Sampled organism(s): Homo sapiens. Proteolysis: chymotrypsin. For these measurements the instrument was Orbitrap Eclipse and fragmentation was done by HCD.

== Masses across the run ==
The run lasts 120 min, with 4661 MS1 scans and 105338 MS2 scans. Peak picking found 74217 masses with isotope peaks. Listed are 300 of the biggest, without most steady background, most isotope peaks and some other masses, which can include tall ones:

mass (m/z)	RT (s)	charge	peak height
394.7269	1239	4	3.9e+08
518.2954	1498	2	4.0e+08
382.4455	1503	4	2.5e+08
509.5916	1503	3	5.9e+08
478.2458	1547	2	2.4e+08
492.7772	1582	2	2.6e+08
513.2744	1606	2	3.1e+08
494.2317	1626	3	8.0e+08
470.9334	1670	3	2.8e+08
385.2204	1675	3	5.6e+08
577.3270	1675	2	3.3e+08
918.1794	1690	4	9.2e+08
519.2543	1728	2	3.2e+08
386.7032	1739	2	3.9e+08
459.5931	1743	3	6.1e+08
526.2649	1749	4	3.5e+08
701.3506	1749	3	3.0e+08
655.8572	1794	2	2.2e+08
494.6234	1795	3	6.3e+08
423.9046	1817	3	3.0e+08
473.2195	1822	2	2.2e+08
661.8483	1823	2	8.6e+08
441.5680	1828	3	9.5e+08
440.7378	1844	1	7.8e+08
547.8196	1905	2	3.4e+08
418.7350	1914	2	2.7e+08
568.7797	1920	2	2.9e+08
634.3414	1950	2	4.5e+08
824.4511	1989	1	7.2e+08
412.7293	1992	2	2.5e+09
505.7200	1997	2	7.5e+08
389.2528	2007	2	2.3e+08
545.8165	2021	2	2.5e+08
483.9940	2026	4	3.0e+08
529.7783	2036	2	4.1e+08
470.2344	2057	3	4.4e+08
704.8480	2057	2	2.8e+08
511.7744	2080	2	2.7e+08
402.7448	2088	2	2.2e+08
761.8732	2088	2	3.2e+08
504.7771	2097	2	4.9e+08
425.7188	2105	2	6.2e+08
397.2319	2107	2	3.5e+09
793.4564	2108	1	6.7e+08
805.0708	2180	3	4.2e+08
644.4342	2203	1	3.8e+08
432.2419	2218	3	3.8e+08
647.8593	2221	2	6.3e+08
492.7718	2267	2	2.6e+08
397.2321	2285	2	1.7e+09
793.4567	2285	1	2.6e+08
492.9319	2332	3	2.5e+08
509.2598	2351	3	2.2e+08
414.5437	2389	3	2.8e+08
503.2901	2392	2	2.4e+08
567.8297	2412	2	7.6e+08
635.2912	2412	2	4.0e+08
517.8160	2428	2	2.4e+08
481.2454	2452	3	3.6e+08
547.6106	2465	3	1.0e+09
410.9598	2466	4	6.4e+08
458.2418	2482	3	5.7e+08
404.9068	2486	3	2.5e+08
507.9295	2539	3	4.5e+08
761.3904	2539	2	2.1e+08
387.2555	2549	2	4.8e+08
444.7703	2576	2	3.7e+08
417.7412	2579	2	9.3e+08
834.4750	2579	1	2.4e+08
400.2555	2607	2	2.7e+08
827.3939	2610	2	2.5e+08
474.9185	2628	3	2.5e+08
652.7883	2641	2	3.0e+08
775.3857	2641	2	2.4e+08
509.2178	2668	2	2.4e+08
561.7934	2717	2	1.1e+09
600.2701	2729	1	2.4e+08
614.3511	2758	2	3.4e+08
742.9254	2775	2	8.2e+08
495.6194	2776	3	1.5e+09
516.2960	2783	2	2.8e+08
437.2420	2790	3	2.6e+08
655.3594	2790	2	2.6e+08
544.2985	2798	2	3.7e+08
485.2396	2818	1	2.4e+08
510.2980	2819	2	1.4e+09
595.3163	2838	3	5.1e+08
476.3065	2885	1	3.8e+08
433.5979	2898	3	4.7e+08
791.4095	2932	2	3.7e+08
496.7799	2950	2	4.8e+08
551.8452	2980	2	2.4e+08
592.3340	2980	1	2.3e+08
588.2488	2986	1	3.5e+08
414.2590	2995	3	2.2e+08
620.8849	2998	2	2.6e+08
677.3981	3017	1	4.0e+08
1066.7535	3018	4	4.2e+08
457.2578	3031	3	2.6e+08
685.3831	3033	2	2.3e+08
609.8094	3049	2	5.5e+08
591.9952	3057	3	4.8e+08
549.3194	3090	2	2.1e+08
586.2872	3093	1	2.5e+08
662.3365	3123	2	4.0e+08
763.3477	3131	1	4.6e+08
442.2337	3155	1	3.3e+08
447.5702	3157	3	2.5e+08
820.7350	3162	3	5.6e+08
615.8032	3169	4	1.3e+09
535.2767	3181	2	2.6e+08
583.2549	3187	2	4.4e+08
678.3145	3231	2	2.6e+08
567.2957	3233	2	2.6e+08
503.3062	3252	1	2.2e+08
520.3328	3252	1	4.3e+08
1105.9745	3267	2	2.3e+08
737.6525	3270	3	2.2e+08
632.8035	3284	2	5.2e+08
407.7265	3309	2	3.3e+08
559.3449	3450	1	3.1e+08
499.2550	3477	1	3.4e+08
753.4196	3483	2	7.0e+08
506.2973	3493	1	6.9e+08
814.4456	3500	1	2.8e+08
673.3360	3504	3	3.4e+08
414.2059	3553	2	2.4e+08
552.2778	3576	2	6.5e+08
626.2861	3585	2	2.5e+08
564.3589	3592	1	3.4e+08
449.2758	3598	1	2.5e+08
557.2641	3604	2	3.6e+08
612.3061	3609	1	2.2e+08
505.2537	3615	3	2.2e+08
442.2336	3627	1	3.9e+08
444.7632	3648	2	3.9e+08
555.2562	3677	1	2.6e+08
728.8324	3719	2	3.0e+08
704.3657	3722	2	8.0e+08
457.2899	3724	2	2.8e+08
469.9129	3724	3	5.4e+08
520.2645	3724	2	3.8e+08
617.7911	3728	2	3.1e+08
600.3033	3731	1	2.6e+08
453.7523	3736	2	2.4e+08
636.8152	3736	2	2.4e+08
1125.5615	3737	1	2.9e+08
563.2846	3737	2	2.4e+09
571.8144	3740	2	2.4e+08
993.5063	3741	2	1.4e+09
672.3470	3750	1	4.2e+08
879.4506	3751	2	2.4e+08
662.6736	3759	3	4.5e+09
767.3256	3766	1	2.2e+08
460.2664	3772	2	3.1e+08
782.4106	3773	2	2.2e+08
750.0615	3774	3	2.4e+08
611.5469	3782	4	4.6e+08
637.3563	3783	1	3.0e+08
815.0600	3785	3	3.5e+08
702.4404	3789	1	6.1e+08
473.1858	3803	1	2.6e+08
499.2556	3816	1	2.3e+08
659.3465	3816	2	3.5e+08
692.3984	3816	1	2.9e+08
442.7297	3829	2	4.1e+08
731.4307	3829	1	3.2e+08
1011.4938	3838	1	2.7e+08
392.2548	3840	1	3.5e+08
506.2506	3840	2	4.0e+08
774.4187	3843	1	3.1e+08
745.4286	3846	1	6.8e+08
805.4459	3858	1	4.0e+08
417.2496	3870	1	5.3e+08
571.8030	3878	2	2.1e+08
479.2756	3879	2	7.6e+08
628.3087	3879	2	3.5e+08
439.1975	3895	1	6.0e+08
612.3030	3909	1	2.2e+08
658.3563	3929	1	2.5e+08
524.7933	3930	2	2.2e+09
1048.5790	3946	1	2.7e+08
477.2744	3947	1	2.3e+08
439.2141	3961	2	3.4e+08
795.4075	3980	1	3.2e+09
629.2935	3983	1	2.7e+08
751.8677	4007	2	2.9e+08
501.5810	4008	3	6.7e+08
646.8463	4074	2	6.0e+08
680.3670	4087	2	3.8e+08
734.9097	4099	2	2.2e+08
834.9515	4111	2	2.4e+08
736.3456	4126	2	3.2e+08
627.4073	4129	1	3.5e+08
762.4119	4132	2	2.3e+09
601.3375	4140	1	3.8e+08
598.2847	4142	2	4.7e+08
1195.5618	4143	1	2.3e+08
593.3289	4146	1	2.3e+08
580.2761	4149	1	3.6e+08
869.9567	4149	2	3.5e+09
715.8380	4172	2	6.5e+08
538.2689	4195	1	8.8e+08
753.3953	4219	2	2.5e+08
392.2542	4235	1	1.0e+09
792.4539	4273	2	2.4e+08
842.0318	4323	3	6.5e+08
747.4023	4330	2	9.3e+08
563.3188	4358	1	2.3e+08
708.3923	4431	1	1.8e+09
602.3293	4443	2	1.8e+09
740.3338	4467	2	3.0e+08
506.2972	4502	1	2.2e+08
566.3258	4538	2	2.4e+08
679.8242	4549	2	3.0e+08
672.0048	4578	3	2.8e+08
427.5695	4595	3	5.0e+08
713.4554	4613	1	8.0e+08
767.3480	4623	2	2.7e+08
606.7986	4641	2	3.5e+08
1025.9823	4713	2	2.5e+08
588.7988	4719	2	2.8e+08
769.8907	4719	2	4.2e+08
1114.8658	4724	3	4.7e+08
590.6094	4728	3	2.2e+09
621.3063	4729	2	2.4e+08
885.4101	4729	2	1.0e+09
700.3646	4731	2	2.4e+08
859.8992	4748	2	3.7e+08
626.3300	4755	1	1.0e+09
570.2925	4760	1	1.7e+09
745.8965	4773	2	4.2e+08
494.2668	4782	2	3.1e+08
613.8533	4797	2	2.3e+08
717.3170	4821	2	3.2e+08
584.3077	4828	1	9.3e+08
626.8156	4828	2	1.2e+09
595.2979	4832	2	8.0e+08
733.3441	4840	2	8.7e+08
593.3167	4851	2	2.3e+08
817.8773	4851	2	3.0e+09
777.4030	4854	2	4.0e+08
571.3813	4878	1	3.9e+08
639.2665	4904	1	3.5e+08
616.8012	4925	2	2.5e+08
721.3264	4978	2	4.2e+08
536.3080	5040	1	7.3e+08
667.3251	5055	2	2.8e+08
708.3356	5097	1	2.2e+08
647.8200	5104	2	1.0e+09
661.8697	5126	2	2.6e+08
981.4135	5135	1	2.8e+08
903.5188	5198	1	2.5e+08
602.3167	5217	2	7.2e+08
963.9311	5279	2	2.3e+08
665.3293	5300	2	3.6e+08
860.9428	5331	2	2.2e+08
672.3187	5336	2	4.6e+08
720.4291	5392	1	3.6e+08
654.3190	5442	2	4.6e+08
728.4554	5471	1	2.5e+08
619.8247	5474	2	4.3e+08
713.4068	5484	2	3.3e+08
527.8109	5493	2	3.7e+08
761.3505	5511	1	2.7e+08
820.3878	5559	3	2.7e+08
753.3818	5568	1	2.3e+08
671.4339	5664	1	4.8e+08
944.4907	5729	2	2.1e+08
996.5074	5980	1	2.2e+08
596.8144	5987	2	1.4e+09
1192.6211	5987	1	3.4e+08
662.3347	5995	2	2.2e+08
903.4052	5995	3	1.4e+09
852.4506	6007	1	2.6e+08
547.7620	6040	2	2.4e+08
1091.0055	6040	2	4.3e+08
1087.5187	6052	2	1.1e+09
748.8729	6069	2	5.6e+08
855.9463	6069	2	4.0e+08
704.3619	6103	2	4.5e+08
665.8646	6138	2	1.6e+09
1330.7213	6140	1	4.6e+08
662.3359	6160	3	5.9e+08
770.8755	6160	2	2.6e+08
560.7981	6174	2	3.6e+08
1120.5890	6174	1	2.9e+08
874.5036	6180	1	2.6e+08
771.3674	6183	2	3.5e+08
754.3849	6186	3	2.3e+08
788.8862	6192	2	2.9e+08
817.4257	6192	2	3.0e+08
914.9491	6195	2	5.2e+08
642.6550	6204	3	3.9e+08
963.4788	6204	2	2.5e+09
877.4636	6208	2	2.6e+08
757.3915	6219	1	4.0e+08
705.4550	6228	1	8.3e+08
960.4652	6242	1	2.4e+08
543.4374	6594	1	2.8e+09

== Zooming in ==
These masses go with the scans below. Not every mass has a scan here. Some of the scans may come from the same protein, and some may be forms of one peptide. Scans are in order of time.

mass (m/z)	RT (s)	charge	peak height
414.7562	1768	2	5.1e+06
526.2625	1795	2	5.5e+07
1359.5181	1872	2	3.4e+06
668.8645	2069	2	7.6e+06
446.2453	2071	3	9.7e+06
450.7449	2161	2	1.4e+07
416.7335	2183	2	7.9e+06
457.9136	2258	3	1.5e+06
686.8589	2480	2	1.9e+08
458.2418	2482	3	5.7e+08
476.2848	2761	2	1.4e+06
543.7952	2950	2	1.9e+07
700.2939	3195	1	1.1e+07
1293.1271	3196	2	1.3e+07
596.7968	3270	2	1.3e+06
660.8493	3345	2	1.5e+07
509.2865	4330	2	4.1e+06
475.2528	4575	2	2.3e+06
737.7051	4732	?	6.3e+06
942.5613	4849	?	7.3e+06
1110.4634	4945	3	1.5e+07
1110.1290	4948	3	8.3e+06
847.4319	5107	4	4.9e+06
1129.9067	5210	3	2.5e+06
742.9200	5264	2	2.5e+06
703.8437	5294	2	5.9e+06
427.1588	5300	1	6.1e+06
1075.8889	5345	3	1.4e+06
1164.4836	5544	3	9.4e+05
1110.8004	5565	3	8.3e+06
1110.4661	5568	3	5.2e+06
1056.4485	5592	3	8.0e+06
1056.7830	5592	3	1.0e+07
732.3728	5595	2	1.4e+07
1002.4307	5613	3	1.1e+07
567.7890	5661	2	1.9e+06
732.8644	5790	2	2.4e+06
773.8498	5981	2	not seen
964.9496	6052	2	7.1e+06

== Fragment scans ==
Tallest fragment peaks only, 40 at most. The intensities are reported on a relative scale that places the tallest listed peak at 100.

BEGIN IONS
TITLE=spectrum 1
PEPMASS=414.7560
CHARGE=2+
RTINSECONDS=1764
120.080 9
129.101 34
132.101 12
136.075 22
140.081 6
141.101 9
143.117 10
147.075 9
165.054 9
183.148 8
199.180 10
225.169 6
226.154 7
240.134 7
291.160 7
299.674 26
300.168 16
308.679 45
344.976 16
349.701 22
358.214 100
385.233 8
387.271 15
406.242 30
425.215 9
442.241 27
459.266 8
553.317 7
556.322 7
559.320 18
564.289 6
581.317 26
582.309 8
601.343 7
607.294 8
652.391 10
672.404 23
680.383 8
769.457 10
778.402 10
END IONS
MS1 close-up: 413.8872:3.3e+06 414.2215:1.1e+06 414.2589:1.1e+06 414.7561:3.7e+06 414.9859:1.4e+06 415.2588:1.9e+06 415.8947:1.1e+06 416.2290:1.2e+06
Interpreted peaks:
- y1+ +L, 132.10
- y3+ +RV, 387.27
- y5+ +GD, 559.32
- y6+ +L, 672.40
- b4+, 442.24
- b5++ +R, 299.67
- b4-NH3+, 425.22
- b5-NH3+, 581.32
- b5-NH3++, 291.16
- b6-NH3+, 680.38
- prec-NH3++, 406.24
Proposed peptides:
1. RLGDRVL, confident, 99%

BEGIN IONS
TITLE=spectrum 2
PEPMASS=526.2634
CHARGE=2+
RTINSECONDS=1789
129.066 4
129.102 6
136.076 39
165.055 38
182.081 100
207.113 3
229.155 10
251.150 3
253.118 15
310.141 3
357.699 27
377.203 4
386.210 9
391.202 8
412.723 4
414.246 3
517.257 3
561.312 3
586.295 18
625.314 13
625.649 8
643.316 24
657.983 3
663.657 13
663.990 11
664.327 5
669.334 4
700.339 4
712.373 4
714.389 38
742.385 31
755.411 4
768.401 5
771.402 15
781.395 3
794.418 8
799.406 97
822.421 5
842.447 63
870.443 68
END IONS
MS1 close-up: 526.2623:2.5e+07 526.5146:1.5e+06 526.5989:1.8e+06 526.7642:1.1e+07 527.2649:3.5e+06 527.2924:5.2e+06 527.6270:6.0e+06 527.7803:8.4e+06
Interpreted peaks: no assignments
Proposed peptides: no peptide assigned

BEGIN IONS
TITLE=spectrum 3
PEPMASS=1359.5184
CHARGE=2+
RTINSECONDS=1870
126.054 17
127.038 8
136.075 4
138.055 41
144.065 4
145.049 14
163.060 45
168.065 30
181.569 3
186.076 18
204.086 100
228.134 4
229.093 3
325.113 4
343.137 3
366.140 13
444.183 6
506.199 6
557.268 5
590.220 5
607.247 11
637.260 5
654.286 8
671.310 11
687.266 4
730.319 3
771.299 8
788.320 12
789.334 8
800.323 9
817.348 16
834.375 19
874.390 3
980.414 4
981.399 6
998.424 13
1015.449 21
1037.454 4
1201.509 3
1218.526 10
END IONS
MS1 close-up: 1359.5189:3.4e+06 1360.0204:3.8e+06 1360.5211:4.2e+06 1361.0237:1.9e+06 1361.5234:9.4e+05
Interpreted peaks:
- y5+, 687.27
- y6+ +T, 788.32
- b2+ +NI, 228.13
- b5+ +TNN, 557.27
- b6+ +N, 671.31
- b7+ +Y, 834.38
- y6-NH3+, 771.30
- b6-NH3+, 654.29
- b7-NH3+, 817.35
- ox HexNAc fragment, 138.06
- ox HexNAc fragment, 144.07
- ox HexNAc-2H2O, 168.07
- ox HexNAc-H2O, 186.08
- ox HexNAc, 204.09
- ox HexHexNAc, 366.14
- Y0+, 1015.45
- Y1+, 1218.53
- NN internal, 229.09
- NNN internal, 343.14
- TNNN internal, 444.18
- NNNY internal, 506.20
- imm Y, 136.08
Proposed peptides:
1. N(+1702.58)ITNNNYY, fairly confident, 90%

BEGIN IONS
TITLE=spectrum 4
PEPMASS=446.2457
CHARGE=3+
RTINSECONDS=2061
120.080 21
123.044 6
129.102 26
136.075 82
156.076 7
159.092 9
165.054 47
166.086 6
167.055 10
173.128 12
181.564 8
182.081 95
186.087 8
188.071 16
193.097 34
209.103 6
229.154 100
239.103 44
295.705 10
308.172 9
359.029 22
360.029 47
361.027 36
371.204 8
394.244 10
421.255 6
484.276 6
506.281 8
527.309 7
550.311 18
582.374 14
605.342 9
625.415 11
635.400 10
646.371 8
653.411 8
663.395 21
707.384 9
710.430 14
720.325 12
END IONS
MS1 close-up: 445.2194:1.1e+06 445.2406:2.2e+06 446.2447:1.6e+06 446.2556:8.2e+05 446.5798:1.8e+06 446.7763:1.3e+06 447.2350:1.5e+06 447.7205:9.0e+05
Interpreted peaks:
- y1+ +Y, 182.08
- y2+ +G, 239.10
- b3+ +VRD, 371.20
- b2-NH3++, 120.08
- b9-H2O++, 484.28
- imm Y, 136.08
Proposed peptides:
1. VRDKITGQSLGY, fairly confident, 90%

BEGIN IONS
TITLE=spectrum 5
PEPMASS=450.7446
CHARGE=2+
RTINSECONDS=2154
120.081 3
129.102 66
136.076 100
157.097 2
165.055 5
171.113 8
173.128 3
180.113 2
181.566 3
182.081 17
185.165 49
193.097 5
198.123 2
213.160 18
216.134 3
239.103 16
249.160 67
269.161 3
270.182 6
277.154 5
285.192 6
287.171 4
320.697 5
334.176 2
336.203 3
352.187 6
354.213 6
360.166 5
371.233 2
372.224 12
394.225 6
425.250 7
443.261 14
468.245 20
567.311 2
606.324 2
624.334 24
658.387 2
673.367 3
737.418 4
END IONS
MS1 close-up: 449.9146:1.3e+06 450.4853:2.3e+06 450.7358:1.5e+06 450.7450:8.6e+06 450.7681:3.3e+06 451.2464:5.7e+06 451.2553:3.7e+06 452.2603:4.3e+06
Interpreted peaks:
- y1+ +Y, 182.08
- y4+ +KSA, 468.25
- y5+ +V, 567.31
- y6+ +G, 624.33
- y7+ +I, 737.42
- b2+ +YI, 277.15
- b3+ +G, 334.18
- y6-H2O+, 606.32
- a2+, 249.16
- GV-CO internal, 129.10
- GV internal, 157.10
- IG internal, 171.11
- KS-H2O internal, 198.12
- KS internal, 216.13
- KSA-H2O internal, 269.16
- IGV internal, 270.18
- GVK internal, 285.19
- KSA internal, 287.17
- GVKS internal, 372.22
- imm Y, 136.08
Proposed peptides:
1. YIGVKSAY, confident, 99%

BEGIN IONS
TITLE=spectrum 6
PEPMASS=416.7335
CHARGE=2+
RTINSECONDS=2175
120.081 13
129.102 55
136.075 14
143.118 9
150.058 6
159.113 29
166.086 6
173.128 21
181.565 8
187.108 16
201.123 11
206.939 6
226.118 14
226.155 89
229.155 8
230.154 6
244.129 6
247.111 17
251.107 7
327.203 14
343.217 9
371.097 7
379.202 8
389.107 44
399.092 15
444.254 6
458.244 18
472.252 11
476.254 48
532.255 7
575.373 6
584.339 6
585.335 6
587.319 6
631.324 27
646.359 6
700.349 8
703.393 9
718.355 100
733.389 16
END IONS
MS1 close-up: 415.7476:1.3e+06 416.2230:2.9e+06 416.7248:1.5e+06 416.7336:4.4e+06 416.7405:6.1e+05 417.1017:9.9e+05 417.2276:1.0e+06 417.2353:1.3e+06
Interpreted peaks:
- y1+ +M, 150.06
- y2+ +T, 251.11
- y3+ +K, 379.20
- y4+ +P, 476.25
- y6+ +GL, 646.36
- y7+ +S, 733.39
- b2+ +VS, 187.11
- b3+ +G, 244.13
- y4-H2O+, 458.24
- b3-H2O+, 226.12
- a2+, 159.11
- PKT internal, 327.20
Proposed peptides:
1. VSGLPKTM, confident, 99%

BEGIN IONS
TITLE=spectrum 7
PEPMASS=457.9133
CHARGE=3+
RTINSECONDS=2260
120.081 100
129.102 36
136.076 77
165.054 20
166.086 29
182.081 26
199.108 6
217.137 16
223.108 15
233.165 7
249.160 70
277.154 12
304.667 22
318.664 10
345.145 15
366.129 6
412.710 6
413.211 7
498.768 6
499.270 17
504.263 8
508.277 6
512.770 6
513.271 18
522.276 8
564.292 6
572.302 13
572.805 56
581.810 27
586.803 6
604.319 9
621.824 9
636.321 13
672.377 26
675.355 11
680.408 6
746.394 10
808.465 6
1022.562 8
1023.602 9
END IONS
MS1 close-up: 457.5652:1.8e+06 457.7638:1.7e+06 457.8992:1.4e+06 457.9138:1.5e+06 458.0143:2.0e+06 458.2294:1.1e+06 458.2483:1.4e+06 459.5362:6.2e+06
Interpreted peaks:
- y1+ +Y, 182.08
- y5+, 680.41
- y6+ +Q, 808.47
- y8+ +DV, 1022.56
- y2-H2O+, 277.15
- imm Y, 136.08
Proposed peptides:
1. VSYDVQKRTIY, fairly confident, 90%

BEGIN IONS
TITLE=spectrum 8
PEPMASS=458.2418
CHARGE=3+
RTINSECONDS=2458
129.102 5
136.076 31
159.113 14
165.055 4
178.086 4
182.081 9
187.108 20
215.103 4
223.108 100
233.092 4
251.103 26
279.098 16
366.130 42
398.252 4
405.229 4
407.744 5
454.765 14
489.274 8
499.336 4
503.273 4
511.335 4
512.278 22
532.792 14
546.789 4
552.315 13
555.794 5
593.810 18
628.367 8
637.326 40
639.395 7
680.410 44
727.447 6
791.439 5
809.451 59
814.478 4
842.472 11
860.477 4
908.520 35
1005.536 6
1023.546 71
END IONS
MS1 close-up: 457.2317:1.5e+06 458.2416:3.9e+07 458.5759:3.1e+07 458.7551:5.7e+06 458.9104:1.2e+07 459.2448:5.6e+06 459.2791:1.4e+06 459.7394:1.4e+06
Compared with scan 7, this peptide measures about 0.99 Da heavier. Shared peaks include scan 7's y1+ and y5+. Shifted by that mass: scan 7's y6+ to 809.45, y8+ to 1023.55.
Interpreted peaks:
- y1+ +Y, 182.08
- y4+ +RTI, 552.32
- y5+ +K, 680.41
- y6+ +Q(+0.98), 809.45
- y6++, 405.23
- y7+ +V, 908.52
- y7++, 454.77
- y8+ +D, 1023.55
- y8++, 512.28
- y9++ +Y, 593.81
- y10++ +S, 637.33
- b2+ +VS, 187.11
- y6-H2O+, 791.44
- y8-H2O+, 1005.54
- y8-H2O++, 503.27
- a2+, 159.11
- DV internal, 215.10
- SY-CO internal, 223.11
- SY-H2O internal, 233.09
- SY internal, 251.10
- YD internal, 279.10
- SYD internal, 366.13
- KRTI internal, 499.34
- imm Y, 136.08
Proposed peptides:
1. VSYDVQ(+0.98)KRTIY, confident, 99%

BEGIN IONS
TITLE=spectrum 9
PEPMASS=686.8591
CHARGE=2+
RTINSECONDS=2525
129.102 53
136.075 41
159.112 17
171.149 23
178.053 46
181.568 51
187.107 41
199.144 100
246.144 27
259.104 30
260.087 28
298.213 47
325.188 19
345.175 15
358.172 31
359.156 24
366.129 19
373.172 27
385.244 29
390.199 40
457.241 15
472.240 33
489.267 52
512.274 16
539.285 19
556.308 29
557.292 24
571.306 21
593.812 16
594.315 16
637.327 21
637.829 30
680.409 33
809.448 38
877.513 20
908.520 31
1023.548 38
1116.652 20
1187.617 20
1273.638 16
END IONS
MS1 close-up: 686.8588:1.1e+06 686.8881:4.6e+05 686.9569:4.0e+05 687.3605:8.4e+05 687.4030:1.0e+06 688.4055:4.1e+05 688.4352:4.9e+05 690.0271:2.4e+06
The same neutral mass as scan 8, at another charge. Shared peaks include that scan's b2+, y5+, y6+, y7+, y8+, y8++, y9++ and y10++.
Interpreted peaks:
- y5+, 680.41
- y6+ +Q(+0.98), 809.45
- y7+ +V, 908.52
- y8+ +D, 1023.55
- y8++, 512.27
- y9++ +Y, 593.81
- y10+ +S, 1273.64
- y10++, 637.33
- b2+ +VS, 187.11
- a2+, 159.11
- SYD internal, 366.13
- DVQ(+0.98)K internal, 472.24
- imm Y, 136.08
- y9++ isotope, 594.32
- y10++ isotope, 637.83
Proposed peptides:
1. VSYDVQ(+0.98)KRTIY, confident, 99%

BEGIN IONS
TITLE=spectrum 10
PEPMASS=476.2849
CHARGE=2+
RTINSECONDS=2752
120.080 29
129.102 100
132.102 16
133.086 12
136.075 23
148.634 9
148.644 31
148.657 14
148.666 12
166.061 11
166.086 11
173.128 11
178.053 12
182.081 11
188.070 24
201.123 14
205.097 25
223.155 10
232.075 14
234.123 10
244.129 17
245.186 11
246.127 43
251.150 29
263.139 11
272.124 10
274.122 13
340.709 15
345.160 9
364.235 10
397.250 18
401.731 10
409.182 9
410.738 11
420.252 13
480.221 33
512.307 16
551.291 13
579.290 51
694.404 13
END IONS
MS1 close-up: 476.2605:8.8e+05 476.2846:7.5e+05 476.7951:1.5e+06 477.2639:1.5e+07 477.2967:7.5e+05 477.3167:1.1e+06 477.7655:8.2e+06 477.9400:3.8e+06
Interpreted peaks:
- y1+ +L, 132.10
- y2+ +I, 245.19
- b4+, 409.18
- b4++, 205.10
- b5+ +A, 480.22
- b6+ +V, 579.29
- b8++ +KI, 410.74
- b8-H2O++, 401.73
- a6+, 551.29
- GDV internal, 272.12
Proposed peptides:
1. HGDVAVKIL, fairly confident, 90%

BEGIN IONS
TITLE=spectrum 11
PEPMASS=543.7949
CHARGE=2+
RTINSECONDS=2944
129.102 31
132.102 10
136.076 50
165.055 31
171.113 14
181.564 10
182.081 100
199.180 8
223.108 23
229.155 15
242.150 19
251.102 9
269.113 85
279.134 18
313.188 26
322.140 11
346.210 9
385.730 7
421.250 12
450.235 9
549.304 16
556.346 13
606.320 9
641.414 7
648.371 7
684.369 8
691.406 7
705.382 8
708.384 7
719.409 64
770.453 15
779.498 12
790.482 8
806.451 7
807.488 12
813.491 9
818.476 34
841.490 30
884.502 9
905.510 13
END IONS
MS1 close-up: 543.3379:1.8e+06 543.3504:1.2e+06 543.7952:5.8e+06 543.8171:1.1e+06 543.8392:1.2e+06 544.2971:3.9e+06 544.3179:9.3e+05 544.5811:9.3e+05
Interpreted peaks:
- y1+ +Y, 182.08
- y2+ +S, 269.11
- b2+ +IG, 171.11
- b6+, 556.35
- b7+ +Y, 719.41
- b8+ +V, 818.48
- b9+ +S, 905.51
- y2-H2O+, 251.10
- a8+, 790.48
- SAY internal, 322.14
- KSAY internal, 450.24
- imm Y, 136.08
Proposed peptides:
1. IGVKSAYVSY, confident, 99%

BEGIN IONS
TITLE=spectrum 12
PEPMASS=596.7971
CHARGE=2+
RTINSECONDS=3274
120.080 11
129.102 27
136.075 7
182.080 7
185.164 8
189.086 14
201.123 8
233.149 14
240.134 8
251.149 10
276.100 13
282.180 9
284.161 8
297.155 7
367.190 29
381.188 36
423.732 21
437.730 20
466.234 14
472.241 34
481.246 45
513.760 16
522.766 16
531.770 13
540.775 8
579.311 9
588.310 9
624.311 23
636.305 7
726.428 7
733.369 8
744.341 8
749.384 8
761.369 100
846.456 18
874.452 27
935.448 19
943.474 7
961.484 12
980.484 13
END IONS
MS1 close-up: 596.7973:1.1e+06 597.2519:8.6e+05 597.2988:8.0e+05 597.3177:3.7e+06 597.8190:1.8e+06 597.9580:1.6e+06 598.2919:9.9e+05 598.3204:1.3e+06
Interpreted peaks:
- y5+, 636.31
- y6+ +I, 749.38
- y8+ +GE, 935.45
- b3-H2O+, 240.13
- b4-H2O+, 297.16
Proposed peptides:
1. GSIGEIESC(+57.02)KL, fairly confident, 90%

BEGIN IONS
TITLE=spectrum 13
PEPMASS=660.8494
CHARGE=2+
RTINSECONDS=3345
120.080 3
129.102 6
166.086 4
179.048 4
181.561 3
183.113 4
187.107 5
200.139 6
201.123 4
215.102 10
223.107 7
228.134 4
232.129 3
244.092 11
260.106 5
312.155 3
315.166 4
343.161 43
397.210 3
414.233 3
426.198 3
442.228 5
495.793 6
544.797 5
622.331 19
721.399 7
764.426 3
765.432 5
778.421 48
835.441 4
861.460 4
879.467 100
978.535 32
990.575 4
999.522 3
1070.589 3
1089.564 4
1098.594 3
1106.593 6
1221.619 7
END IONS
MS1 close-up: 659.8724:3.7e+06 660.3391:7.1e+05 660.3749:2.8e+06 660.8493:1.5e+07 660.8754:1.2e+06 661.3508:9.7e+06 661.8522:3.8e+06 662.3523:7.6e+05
Interpreted peaks:
- y1+ +F, 166.09
- y2+ +G, 223.11
- y6+, 622.33
- y7+ +V, 721.40
- y8+ +G, 778.42
- y9+ +T, 879.47
- y10+ +V, 978.54
- y11+ +Q, 1106.59
- y12+ +D, 1221.62
- b2+ +VD, 215.10
- b3+ +Q, 343.16
- b4+ +V, 442.23
- b10+, 999.52
- b11+ +V, 1098.59
- y9-H2O+, 861.46
- y11-NH3+, 1089.56
- y11-H2O++, 544.80
- a2+, 187.11
- a3+, 315.17
- a4+, 414.23
- a11+, 1070.59
- VT-H2O internal, 183.11
- QV-CO internal, 200.14
- VT internal, 201.12
- QV internal, 228.13
- DQ internal, 244.09
- imm F, 120.08
Proposed peptides:
1. VDQVTGVSRGVGF, confident, 99%

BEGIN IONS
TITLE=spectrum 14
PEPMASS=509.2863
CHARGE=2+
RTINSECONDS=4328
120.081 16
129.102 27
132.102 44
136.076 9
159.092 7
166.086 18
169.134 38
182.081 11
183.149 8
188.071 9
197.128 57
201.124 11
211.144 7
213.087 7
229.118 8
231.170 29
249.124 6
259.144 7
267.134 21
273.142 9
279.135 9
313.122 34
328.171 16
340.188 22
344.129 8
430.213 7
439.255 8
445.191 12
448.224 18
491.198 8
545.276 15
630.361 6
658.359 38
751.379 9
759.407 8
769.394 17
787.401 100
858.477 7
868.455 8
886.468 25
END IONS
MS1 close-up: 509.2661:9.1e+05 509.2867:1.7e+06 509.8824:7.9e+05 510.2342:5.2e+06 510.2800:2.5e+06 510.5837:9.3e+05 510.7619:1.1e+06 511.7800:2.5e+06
Interpreted peaks:
- y1+ +L, 132.10
- y2+ +V, 231.17
- b4+, 448.22
- b5+ +P, 545.28
- b5++, 273.14
- b6+ +I, 658.36
- b7+ +E, 787.40
- b8+ +V, 886.47
- b4-H2O+, 430.21
- b7-H2O+, 769.39
- b8-H2O+, 868.46
- a6+, 630.36
- a7+, 759.41
- a8+, 858.48
- PI-CO internal, 183.15
- EV-CO internal, 201.12
- PI internal, 211.14
- EV internal, 229.12
- PIE internal, 340.19
- PIEV internal, 439.26
Proposed peptides:
1. KMSTPIEVL, confident, 99%

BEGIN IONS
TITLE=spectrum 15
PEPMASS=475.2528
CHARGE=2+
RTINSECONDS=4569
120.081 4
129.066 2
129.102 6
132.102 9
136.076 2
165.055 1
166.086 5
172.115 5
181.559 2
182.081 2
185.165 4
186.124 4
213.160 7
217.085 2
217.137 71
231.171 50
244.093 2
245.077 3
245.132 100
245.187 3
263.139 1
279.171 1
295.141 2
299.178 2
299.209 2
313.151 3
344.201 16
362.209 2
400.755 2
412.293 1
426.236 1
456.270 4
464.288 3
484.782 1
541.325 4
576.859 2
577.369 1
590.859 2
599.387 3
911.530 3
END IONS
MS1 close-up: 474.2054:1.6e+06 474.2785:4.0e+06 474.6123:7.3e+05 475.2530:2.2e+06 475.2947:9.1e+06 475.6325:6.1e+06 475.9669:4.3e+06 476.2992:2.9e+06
Interpreted peaks:
- y1+ +F, 166.09
- y2+ +L, 279.17
- y4+ +GK, 464.29
- y5+ +I, 577.37
- b2+ +GA, 129.07
- b3+ +D, 244.09
- imm F, 120.08
Proposed peptides:
1. GADEIGKLF, fairly confident, 90%

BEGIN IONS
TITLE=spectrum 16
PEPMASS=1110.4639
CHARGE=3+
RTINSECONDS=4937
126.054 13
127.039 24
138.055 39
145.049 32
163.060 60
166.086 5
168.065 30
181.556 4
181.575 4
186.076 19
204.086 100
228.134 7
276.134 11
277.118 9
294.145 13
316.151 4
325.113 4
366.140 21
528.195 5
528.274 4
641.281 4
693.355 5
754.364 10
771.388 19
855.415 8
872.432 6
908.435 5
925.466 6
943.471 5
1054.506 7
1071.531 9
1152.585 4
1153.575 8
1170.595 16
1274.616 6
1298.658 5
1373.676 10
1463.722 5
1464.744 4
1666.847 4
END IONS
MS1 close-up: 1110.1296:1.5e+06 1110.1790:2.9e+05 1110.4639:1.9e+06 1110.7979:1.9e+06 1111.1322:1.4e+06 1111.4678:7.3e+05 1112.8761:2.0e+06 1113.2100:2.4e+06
Interpreted peaks: no assignments
Proposed peptides: no reliable match

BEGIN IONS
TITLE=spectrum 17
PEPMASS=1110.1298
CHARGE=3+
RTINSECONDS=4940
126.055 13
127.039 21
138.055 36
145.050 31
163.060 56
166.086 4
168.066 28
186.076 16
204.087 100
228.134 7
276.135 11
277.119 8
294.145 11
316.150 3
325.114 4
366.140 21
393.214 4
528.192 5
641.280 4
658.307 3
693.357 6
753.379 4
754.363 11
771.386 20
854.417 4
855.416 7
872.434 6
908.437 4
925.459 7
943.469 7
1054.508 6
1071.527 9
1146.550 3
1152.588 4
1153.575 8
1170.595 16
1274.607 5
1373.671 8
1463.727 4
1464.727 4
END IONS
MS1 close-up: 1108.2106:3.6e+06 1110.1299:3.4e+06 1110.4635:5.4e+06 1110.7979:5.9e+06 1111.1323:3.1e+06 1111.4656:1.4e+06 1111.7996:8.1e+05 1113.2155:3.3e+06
Interpreted peaks: no assignments
Proposed peptides: unassigned

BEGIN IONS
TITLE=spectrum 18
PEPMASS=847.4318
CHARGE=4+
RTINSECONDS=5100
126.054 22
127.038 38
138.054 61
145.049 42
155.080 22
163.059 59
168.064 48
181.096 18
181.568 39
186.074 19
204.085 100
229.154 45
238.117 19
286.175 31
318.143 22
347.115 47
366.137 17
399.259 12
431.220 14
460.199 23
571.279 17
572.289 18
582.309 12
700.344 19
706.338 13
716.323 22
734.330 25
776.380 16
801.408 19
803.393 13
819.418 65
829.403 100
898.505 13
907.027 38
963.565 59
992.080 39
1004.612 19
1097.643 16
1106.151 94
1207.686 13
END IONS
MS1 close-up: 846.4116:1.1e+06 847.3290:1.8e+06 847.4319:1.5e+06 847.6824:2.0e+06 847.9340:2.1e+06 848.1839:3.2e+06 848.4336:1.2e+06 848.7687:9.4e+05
Interpreted peaks: no assignments
Proposed peptides: no reliable match

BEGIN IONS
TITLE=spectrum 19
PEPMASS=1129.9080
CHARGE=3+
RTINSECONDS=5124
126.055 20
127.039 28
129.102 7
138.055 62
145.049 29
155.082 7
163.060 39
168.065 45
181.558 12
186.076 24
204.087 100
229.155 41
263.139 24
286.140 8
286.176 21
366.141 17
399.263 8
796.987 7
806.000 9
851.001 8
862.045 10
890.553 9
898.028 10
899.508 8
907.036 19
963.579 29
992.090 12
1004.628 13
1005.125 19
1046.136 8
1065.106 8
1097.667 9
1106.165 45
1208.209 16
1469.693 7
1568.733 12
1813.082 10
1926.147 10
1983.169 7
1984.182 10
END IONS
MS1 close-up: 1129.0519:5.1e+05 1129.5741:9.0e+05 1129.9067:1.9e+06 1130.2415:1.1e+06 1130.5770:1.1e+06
Interpreted peaks:
- y2+ +PL, 229.16
- y3+ +G, 286.18
- y4+ +I, 399.26
- y15++, 796.99
- b16++, 862.05
- b17++ +G, 890.55
- ox HexNAc fragment, 138.06
- ox HexNAc-2H2O, 168.07
- ox HexNAc-H2O, 186.08
- ox HexNAc, 204.09
- ox HexHexNAc, 366.14
- Y0++, 1004.63
- Y1++, 1106.17
- GP internal, 155.08
- Y0++ isotope, 1005.13
Proposed peptides:
1. SKTVIGKARLNN(+1378.48)ITIIGPL selected as M+1, fairly confident, 90%

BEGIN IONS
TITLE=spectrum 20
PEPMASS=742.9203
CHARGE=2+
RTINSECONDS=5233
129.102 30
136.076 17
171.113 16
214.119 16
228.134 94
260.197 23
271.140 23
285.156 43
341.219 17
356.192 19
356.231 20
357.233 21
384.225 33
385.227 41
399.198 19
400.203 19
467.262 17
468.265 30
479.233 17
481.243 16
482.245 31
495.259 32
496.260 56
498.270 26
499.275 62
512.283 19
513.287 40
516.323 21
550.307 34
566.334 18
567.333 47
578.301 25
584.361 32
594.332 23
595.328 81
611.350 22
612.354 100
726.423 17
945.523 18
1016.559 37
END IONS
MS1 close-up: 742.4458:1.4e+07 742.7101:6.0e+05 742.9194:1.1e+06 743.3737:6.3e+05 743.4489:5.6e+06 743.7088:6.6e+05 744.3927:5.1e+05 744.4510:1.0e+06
Interpreted peaks:
- y2+ +KL, 260.20
- y9+, 945.52
- y10+ +A, 1016.56
- b2+ +LG, 171.11
- b4+ +AN, 356.19
Proposed peptides:
1. LGANIASGEEVAIKL, fairly confident, 90%

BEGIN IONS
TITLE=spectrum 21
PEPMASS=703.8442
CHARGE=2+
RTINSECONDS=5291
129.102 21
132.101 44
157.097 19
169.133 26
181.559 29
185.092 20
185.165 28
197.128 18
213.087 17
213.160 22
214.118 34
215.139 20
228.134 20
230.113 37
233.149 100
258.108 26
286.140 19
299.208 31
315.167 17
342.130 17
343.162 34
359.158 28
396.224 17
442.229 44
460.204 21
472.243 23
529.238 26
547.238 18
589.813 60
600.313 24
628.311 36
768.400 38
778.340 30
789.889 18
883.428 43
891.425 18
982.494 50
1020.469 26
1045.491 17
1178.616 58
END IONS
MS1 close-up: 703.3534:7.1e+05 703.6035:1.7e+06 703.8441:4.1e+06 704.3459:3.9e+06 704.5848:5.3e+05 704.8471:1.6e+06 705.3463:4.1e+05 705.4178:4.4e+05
Interpreted peaks:
- y1+ +L, 132.10
- y2+ +T, 233.15
- b2+ +VG, 157.10
- b3+ +G, 214.12
- b5+ +LD, 442.23
- b6+ +W, 628.31
- b10+, 1045.49
- y2-H2O+, 215.14
- y4-H2O+, 472.24
- a2+, 129.10
- a6+, 600.31
- GGL internal, 228.13
- GLD internal, 286.14
- GGLD internal, 343.16
- TQE internal, 359.16
- TTQE internal, 460.20
Proposed peptides:
1. VGGLDWSTTQETL, confident, 99%
Probable co-eluting peptide: TSNKSMEIEVLVDADPVVDSSQKRY [z=4] - y6+ 768.40, b7+ 778.34, y7+ 883.43, b8+ 891.43, y8+ 982.49, b9+ 1020.47, y10+ 1178.62

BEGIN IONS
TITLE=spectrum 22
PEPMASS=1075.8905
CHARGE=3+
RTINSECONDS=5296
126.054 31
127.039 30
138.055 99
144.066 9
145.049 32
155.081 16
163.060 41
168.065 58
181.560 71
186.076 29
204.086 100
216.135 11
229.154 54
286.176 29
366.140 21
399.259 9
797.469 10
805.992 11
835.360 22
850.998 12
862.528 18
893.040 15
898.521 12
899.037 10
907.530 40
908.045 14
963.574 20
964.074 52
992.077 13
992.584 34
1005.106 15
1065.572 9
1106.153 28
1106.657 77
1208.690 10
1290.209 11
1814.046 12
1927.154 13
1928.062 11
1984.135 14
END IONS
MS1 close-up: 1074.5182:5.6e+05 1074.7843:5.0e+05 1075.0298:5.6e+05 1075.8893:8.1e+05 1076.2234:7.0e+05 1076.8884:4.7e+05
Interpreted peaks: no assignments
Proposed peptides: no reliable match

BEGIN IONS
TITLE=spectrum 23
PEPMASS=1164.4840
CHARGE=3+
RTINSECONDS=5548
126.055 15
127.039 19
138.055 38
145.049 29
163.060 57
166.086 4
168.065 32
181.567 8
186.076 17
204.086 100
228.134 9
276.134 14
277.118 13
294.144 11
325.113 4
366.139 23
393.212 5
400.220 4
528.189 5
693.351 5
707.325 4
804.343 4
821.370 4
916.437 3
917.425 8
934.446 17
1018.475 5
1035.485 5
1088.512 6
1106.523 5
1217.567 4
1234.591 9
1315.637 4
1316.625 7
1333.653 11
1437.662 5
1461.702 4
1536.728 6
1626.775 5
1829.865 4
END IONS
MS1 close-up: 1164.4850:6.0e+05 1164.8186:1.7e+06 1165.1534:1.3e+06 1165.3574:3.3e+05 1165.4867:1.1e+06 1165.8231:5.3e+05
Interpreted peaks:
- y1+ +F, 166.09
- y2+ +Q, 294.14
- y3+ +V, 393.21
- y6+ +TAQ, 693.35
- b6+, 707.33
- b7+ +N, 821.37
- b8+ +I, 934.45
- b9+ +T, 1035.49
- b10+ +A, 1106.52
- b11+ +Q, 1234.59
- b12+ +V, 1333.65
- b13+ +Q, 1461.70
- y2-H2O+, 276.13
- y2-NH3+, 277.12
- b7-NH3+, 804.34
- b8-H2O+, 916.44
- b8-NH3+, 917.43
- b9-NH3+, 1018.48
- b10-H2O+, 1088.51
- b11-NH3+, 1217.57
- b12-H2O+, 1315.64
- b12-NH3+, 1316.63
- ox HexNAc fragment, 138.06
- ox HexNAc-2H2O, 168.07
- ox HexNAc-H2O, 186.08
- ox HexNAc, 204.09
- ox HexHexNAc, 366.14
- ox Hex2HexNAc, 528.19
- Y0+, 1626.78
- Y1+, 1829.87
- NI internal, 228.13
- NITA internal, 400.22
Proposed peptides:
1. YSVEVEN(+1864.63)ITAQVQF, fairly confident, 90%

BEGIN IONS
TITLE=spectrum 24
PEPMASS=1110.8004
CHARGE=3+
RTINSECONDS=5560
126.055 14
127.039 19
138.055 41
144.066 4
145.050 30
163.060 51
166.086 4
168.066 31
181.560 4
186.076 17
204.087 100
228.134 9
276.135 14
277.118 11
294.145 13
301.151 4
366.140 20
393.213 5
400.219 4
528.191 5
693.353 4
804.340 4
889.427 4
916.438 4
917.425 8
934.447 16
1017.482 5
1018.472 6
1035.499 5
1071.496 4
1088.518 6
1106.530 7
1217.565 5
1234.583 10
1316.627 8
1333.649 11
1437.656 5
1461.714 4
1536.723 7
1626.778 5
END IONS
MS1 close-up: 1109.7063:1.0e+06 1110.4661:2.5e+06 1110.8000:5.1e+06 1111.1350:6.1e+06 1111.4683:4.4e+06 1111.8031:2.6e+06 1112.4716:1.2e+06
Interpreted peaks: no assignments
Proposed peptides: none found

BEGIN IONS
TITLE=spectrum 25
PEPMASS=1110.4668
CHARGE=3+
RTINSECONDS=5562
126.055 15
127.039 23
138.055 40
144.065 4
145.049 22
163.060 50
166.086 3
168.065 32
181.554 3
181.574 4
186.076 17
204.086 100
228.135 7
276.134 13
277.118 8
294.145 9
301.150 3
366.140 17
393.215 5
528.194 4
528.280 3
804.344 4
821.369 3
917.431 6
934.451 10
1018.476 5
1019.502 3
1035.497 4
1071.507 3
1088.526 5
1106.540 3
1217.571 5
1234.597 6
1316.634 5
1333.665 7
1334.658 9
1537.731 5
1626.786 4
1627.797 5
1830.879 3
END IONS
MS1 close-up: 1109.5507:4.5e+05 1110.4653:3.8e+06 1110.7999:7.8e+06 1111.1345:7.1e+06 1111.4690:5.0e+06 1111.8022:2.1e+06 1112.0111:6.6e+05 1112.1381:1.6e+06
Interpreted peaks: no assignments
Proposed peptides: no peptide assigned

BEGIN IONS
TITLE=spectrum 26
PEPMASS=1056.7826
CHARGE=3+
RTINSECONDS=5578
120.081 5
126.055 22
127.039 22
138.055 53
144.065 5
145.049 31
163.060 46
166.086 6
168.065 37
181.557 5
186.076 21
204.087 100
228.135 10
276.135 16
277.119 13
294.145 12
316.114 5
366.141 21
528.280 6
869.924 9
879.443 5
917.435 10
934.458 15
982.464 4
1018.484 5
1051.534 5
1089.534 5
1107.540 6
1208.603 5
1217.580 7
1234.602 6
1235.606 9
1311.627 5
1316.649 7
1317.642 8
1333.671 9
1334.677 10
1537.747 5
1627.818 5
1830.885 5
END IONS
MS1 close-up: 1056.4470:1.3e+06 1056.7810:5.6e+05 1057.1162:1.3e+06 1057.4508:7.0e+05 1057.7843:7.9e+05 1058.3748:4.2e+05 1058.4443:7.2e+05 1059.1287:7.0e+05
Interpreted peaks: no assignments
Proposed peptides: none found

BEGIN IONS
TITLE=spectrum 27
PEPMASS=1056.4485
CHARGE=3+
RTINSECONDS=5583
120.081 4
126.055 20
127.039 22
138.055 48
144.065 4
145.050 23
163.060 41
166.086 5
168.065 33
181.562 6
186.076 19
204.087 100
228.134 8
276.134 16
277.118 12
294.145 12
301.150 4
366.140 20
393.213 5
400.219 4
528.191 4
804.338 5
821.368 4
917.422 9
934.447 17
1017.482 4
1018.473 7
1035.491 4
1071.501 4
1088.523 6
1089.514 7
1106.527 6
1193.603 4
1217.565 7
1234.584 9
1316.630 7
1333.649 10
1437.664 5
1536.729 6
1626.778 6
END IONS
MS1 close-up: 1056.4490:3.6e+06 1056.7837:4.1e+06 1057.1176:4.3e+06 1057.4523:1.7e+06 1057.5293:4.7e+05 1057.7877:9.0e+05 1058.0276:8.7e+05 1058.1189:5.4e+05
Interpreted peaks: no assignments
Proposed peptides: unassigned

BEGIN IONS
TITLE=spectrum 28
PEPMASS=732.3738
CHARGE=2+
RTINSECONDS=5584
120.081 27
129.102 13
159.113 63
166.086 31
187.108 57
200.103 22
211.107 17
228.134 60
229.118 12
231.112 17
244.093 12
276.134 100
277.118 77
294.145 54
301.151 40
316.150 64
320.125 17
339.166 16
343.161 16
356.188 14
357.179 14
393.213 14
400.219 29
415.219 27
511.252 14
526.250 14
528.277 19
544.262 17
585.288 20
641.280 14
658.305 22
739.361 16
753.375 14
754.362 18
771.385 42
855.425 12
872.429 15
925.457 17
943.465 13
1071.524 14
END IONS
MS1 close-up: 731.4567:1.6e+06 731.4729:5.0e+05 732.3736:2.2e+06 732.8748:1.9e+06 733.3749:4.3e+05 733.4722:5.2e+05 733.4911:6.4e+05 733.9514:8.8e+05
Interpreted peaks:
- y1+ +F, 166.09
- y2+ +Q, 294.15
- y3+ +V, 393.21
- b2+ +SV, 187.11
- b3+ +E, 316.15
- b4+ +V, 415.22
- b5+ +E, 544.26
- b6+ +N, 658.31
- b7+ +I, 771.39
- b8+ +T, 872.43
- b9+ +A, 943.47
- b10+ +Q, 1071.52
- y2-H2O+, 276.13
- y2-NH3+, 277.12
- b5-H2O+, 526.25
- b6-NH3+, 641.28
- b7-H2O+, 753.38
- b7-NH3+, 754.36
- b9-H2O+, 925.46
- a2+, 159.11
- AQ internal, 200.10
- VE-H2O internal, 211.11
- NI internal, 228.13
- VE internal, 229.12
- EN internal, 244.09
- TAQ internal, 301.15
- ENI-H2O internal, 339.17
- VEN internal, 343.16
- ENI internal, 357.18
- NITA internal, 400.22
- imm F, 120.08
Proposed peptides:
1. SVEVENITAQVQF, confident, 99%

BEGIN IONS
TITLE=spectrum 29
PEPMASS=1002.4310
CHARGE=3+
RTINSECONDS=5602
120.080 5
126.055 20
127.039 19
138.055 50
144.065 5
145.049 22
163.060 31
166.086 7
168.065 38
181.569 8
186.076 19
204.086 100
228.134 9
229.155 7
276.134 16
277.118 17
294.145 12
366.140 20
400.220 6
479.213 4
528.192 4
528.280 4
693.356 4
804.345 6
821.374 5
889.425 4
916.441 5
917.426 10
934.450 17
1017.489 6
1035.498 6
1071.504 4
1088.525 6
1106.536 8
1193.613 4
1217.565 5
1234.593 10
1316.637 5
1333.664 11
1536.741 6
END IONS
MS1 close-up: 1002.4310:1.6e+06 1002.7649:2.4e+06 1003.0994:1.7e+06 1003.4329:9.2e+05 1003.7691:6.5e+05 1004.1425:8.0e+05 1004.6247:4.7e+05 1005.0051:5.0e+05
Interpreted peaks: no assignments
Proposed peptides: no peptide assigned

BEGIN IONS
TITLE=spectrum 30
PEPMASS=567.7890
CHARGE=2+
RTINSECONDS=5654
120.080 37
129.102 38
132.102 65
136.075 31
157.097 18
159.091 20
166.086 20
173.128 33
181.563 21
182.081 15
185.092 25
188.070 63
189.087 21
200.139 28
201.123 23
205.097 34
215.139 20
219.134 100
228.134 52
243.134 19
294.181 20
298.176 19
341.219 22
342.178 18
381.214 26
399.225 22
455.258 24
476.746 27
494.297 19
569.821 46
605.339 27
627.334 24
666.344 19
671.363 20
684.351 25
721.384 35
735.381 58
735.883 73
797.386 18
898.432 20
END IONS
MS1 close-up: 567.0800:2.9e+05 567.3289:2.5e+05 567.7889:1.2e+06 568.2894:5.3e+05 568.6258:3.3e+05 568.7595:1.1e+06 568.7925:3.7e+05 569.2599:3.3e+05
Interpreted peaks:
- y1+ +L, 132.10
- y2+ +S, 219.13
- b2+ +SP, 185.09
- b3+ +I, 298.18
- b4+ +T, 399.23
- b6+ +ID, 627.33
- b7+ +G, 684.35
- y2-H2O+, 201.12
- b4-H2O+, 381.21
- b5-H2O+, 494.30
- b7-H2O+, 666.34
- b8-H2O+, 797.39
- b9-H2O+, 898.43
- a2+, 157.10
Proposed peptides:
1. SPITIDGMTSL, confident, 99%

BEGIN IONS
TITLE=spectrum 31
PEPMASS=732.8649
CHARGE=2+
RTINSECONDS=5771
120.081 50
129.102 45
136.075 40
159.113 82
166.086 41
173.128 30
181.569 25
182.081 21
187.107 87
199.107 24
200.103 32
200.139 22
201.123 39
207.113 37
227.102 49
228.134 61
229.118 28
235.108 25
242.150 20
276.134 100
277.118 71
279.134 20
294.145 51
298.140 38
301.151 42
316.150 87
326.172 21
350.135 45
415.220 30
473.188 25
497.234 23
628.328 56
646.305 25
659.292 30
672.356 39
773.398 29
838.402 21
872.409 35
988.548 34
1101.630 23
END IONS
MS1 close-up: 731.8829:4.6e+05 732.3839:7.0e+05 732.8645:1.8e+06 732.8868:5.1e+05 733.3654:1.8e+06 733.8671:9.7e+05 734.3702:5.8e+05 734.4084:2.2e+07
Against scan 28, this peptide measures about 0.98 Da heavier. The peaks in common include that scan's b2+, b3+, b4+, y1+ and y2+. Shifted by that mass: scan 28's b6+ to 659.29.
Interpreted peaks:
- y1+ +F, 166.09
- y2+ +Q, 294.15
- b2+ +SV, 187.11
- b3+ +E, 316.15
- b4+ +V, 415.22
- b6+ +EN(+0.98), 659.29
- y2-H2O+, 276.13
- y2-NH3+, 277.12
- b3-H2O+, 298.14
- a2+, 159.11
- TAQ internal, 301.15
- EVEN(+0.98) internal, 473.19
- imm F, 120.08
Proposed peptides:
1. SVEVEN(+0.98)ITAQVQF, fairly confident, 95%

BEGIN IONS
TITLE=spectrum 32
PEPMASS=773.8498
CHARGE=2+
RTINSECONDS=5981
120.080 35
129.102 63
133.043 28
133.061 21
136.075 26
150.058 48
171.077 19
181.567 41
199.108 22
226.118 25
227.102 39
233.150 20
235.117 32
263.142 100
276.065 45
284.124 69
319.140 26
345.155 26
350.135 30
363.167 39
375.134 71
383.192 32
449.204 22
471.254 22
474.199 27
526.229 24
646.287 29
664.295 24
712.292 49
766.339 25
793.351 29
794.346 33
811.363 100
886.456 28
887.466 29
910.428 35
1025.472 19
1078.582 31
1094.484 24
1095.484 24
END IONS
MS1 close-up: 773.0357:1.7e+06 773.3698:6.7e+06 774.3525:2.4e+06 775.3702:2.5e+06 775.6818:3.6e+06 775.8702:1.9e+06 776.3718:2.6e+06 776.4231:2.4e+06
Interpreted peaks:
- y1+ +M, 150.06
- y2+ +I, 263.14
- b3+ +FSQ, 363.17
- b4+ +Y, 526.23
- b6+ +GE, 712.29
- b7+ +V, 811.36
- b8+ +V, 910.43
- b3-H2O+, 345.16
- b7-H2O+, 793.35
- YGE internal, 350.14
- VDC(+57.02) internal, 375.13
- YGEV internal, 449.20
- VVDC(+57.02) internal, 474.20
- imm F, 120.08
- imm C(cam), 133.04
- imm Y, 136.08
Proposed peptides:
1. FSQYGEVVDC(+57.02)VIM, confident, 99%

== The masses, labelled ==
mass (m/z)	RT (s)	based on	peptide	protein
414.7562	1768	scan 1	RLGDRVL	ELAVL4 (or a close relative)
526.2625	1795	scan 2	unknown	-
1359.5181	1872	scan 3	N(+1702.58)ITNNNYY	TMEM106B
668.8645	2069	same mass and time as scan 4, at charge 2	VRDKITGQSLGY	ELAVL4 (or a close relative)
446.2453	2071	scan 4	VRDKITGQSLGY	ELAVL4 (or a close relative)
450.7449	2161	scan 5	YIGVKSAY	TMEM106B
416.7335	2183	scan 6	VSGLPKTM	ELAVL4 (or a close relative)
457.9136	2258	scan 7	VSYDVQKRTIY	TMEM106B
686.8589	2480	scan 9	VSYDVQ(+0.98)KRTIY	TMEM106B
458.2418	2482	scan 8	VSYDVQ(+0.98)KRTIY	TMEM106B
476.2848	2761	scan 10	HGDVAVKIL	RAF1
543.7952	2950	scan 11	IGVKSAYVSY	TMEM106B
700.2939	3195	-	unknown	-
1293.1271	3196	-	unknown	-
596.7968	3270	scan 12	GSIGEIESC(+57.02)KL	ELAVL4 (or a close relative)
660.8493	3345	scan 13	VDQVTGVSRGVGF	ELAVL4 (or a close relative)
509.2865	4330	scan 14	KMSTPIEVL	CSNK1E (or a close relative)
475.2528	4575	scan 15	GADEIGKLF	DAZAP1
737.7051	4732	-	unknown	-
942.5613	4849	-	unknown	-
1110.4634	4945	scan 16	unknown	-
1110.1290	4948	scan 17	unknown	-
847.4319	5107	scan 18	unknown	-
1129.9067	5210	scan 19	SKTVIGKARLNN(+1378.48)ITIIGPL selected as M+1	TMEM106B
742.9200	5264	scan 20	LGANIASGEEVAIKL	CSNK1E
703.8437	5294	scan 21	VGGLDWSTTQETL	DAZAP1
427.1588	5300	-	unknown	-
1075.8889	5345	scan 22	unknown	-
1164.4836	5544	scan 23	YSVEVEN(+1864.63)ITAQVQF	TMEM106B
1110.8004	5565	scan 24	unknown	-
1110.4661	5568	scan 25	unknown	-
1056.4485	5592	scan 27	unknown	-
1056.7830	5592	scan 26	unknown	-
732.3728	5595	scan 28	SVEVENITAQVQF	TMEM106B
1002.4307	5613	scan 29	unknown	-
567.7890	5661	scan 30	SPITIDGMTSL	ELAVL4
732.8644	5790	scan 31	SVEVEN(+0.98)ITAQVQF	TMEM106B
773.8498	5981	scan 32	FSQYGEVVDC(+57.02)VIM	DAZAP1
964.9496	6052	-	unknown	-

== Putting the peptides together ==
- Scans 1, 4, 6, 12, 13 and 30: 6 peptides of ELAV-like protein 4 (ELAVL4, P26378). These scans cover residues 72-94, 141-148, 170-182, 279-289 and 367-373 of its 385 residues. 5 of the peptides could also come from a close relative.
- Scans 3, 5, 7, 8, 9, 11, 19, 23, 28 and 31: 7 peptides of Transmembrane protein 106B (TMEM106B, Q9NUM4). These scans cover residues 125-143 and 151-190 of its 274 residues.
- Scans 14 and 20: 2 peptides of Casein kinase I isoform epsilon (CSNK1E, P49674). These scans cover residues 25-39 and 232-240 of its 416 residues. 1 of the peptides could also come from a close relative.
- Scans 15, 21 and 32: 3 peptides of DAZ-associated protein 1 (DAZAP1, Q96EP5). These scans cover residues 5-26 and 30-42 of its 407 residues.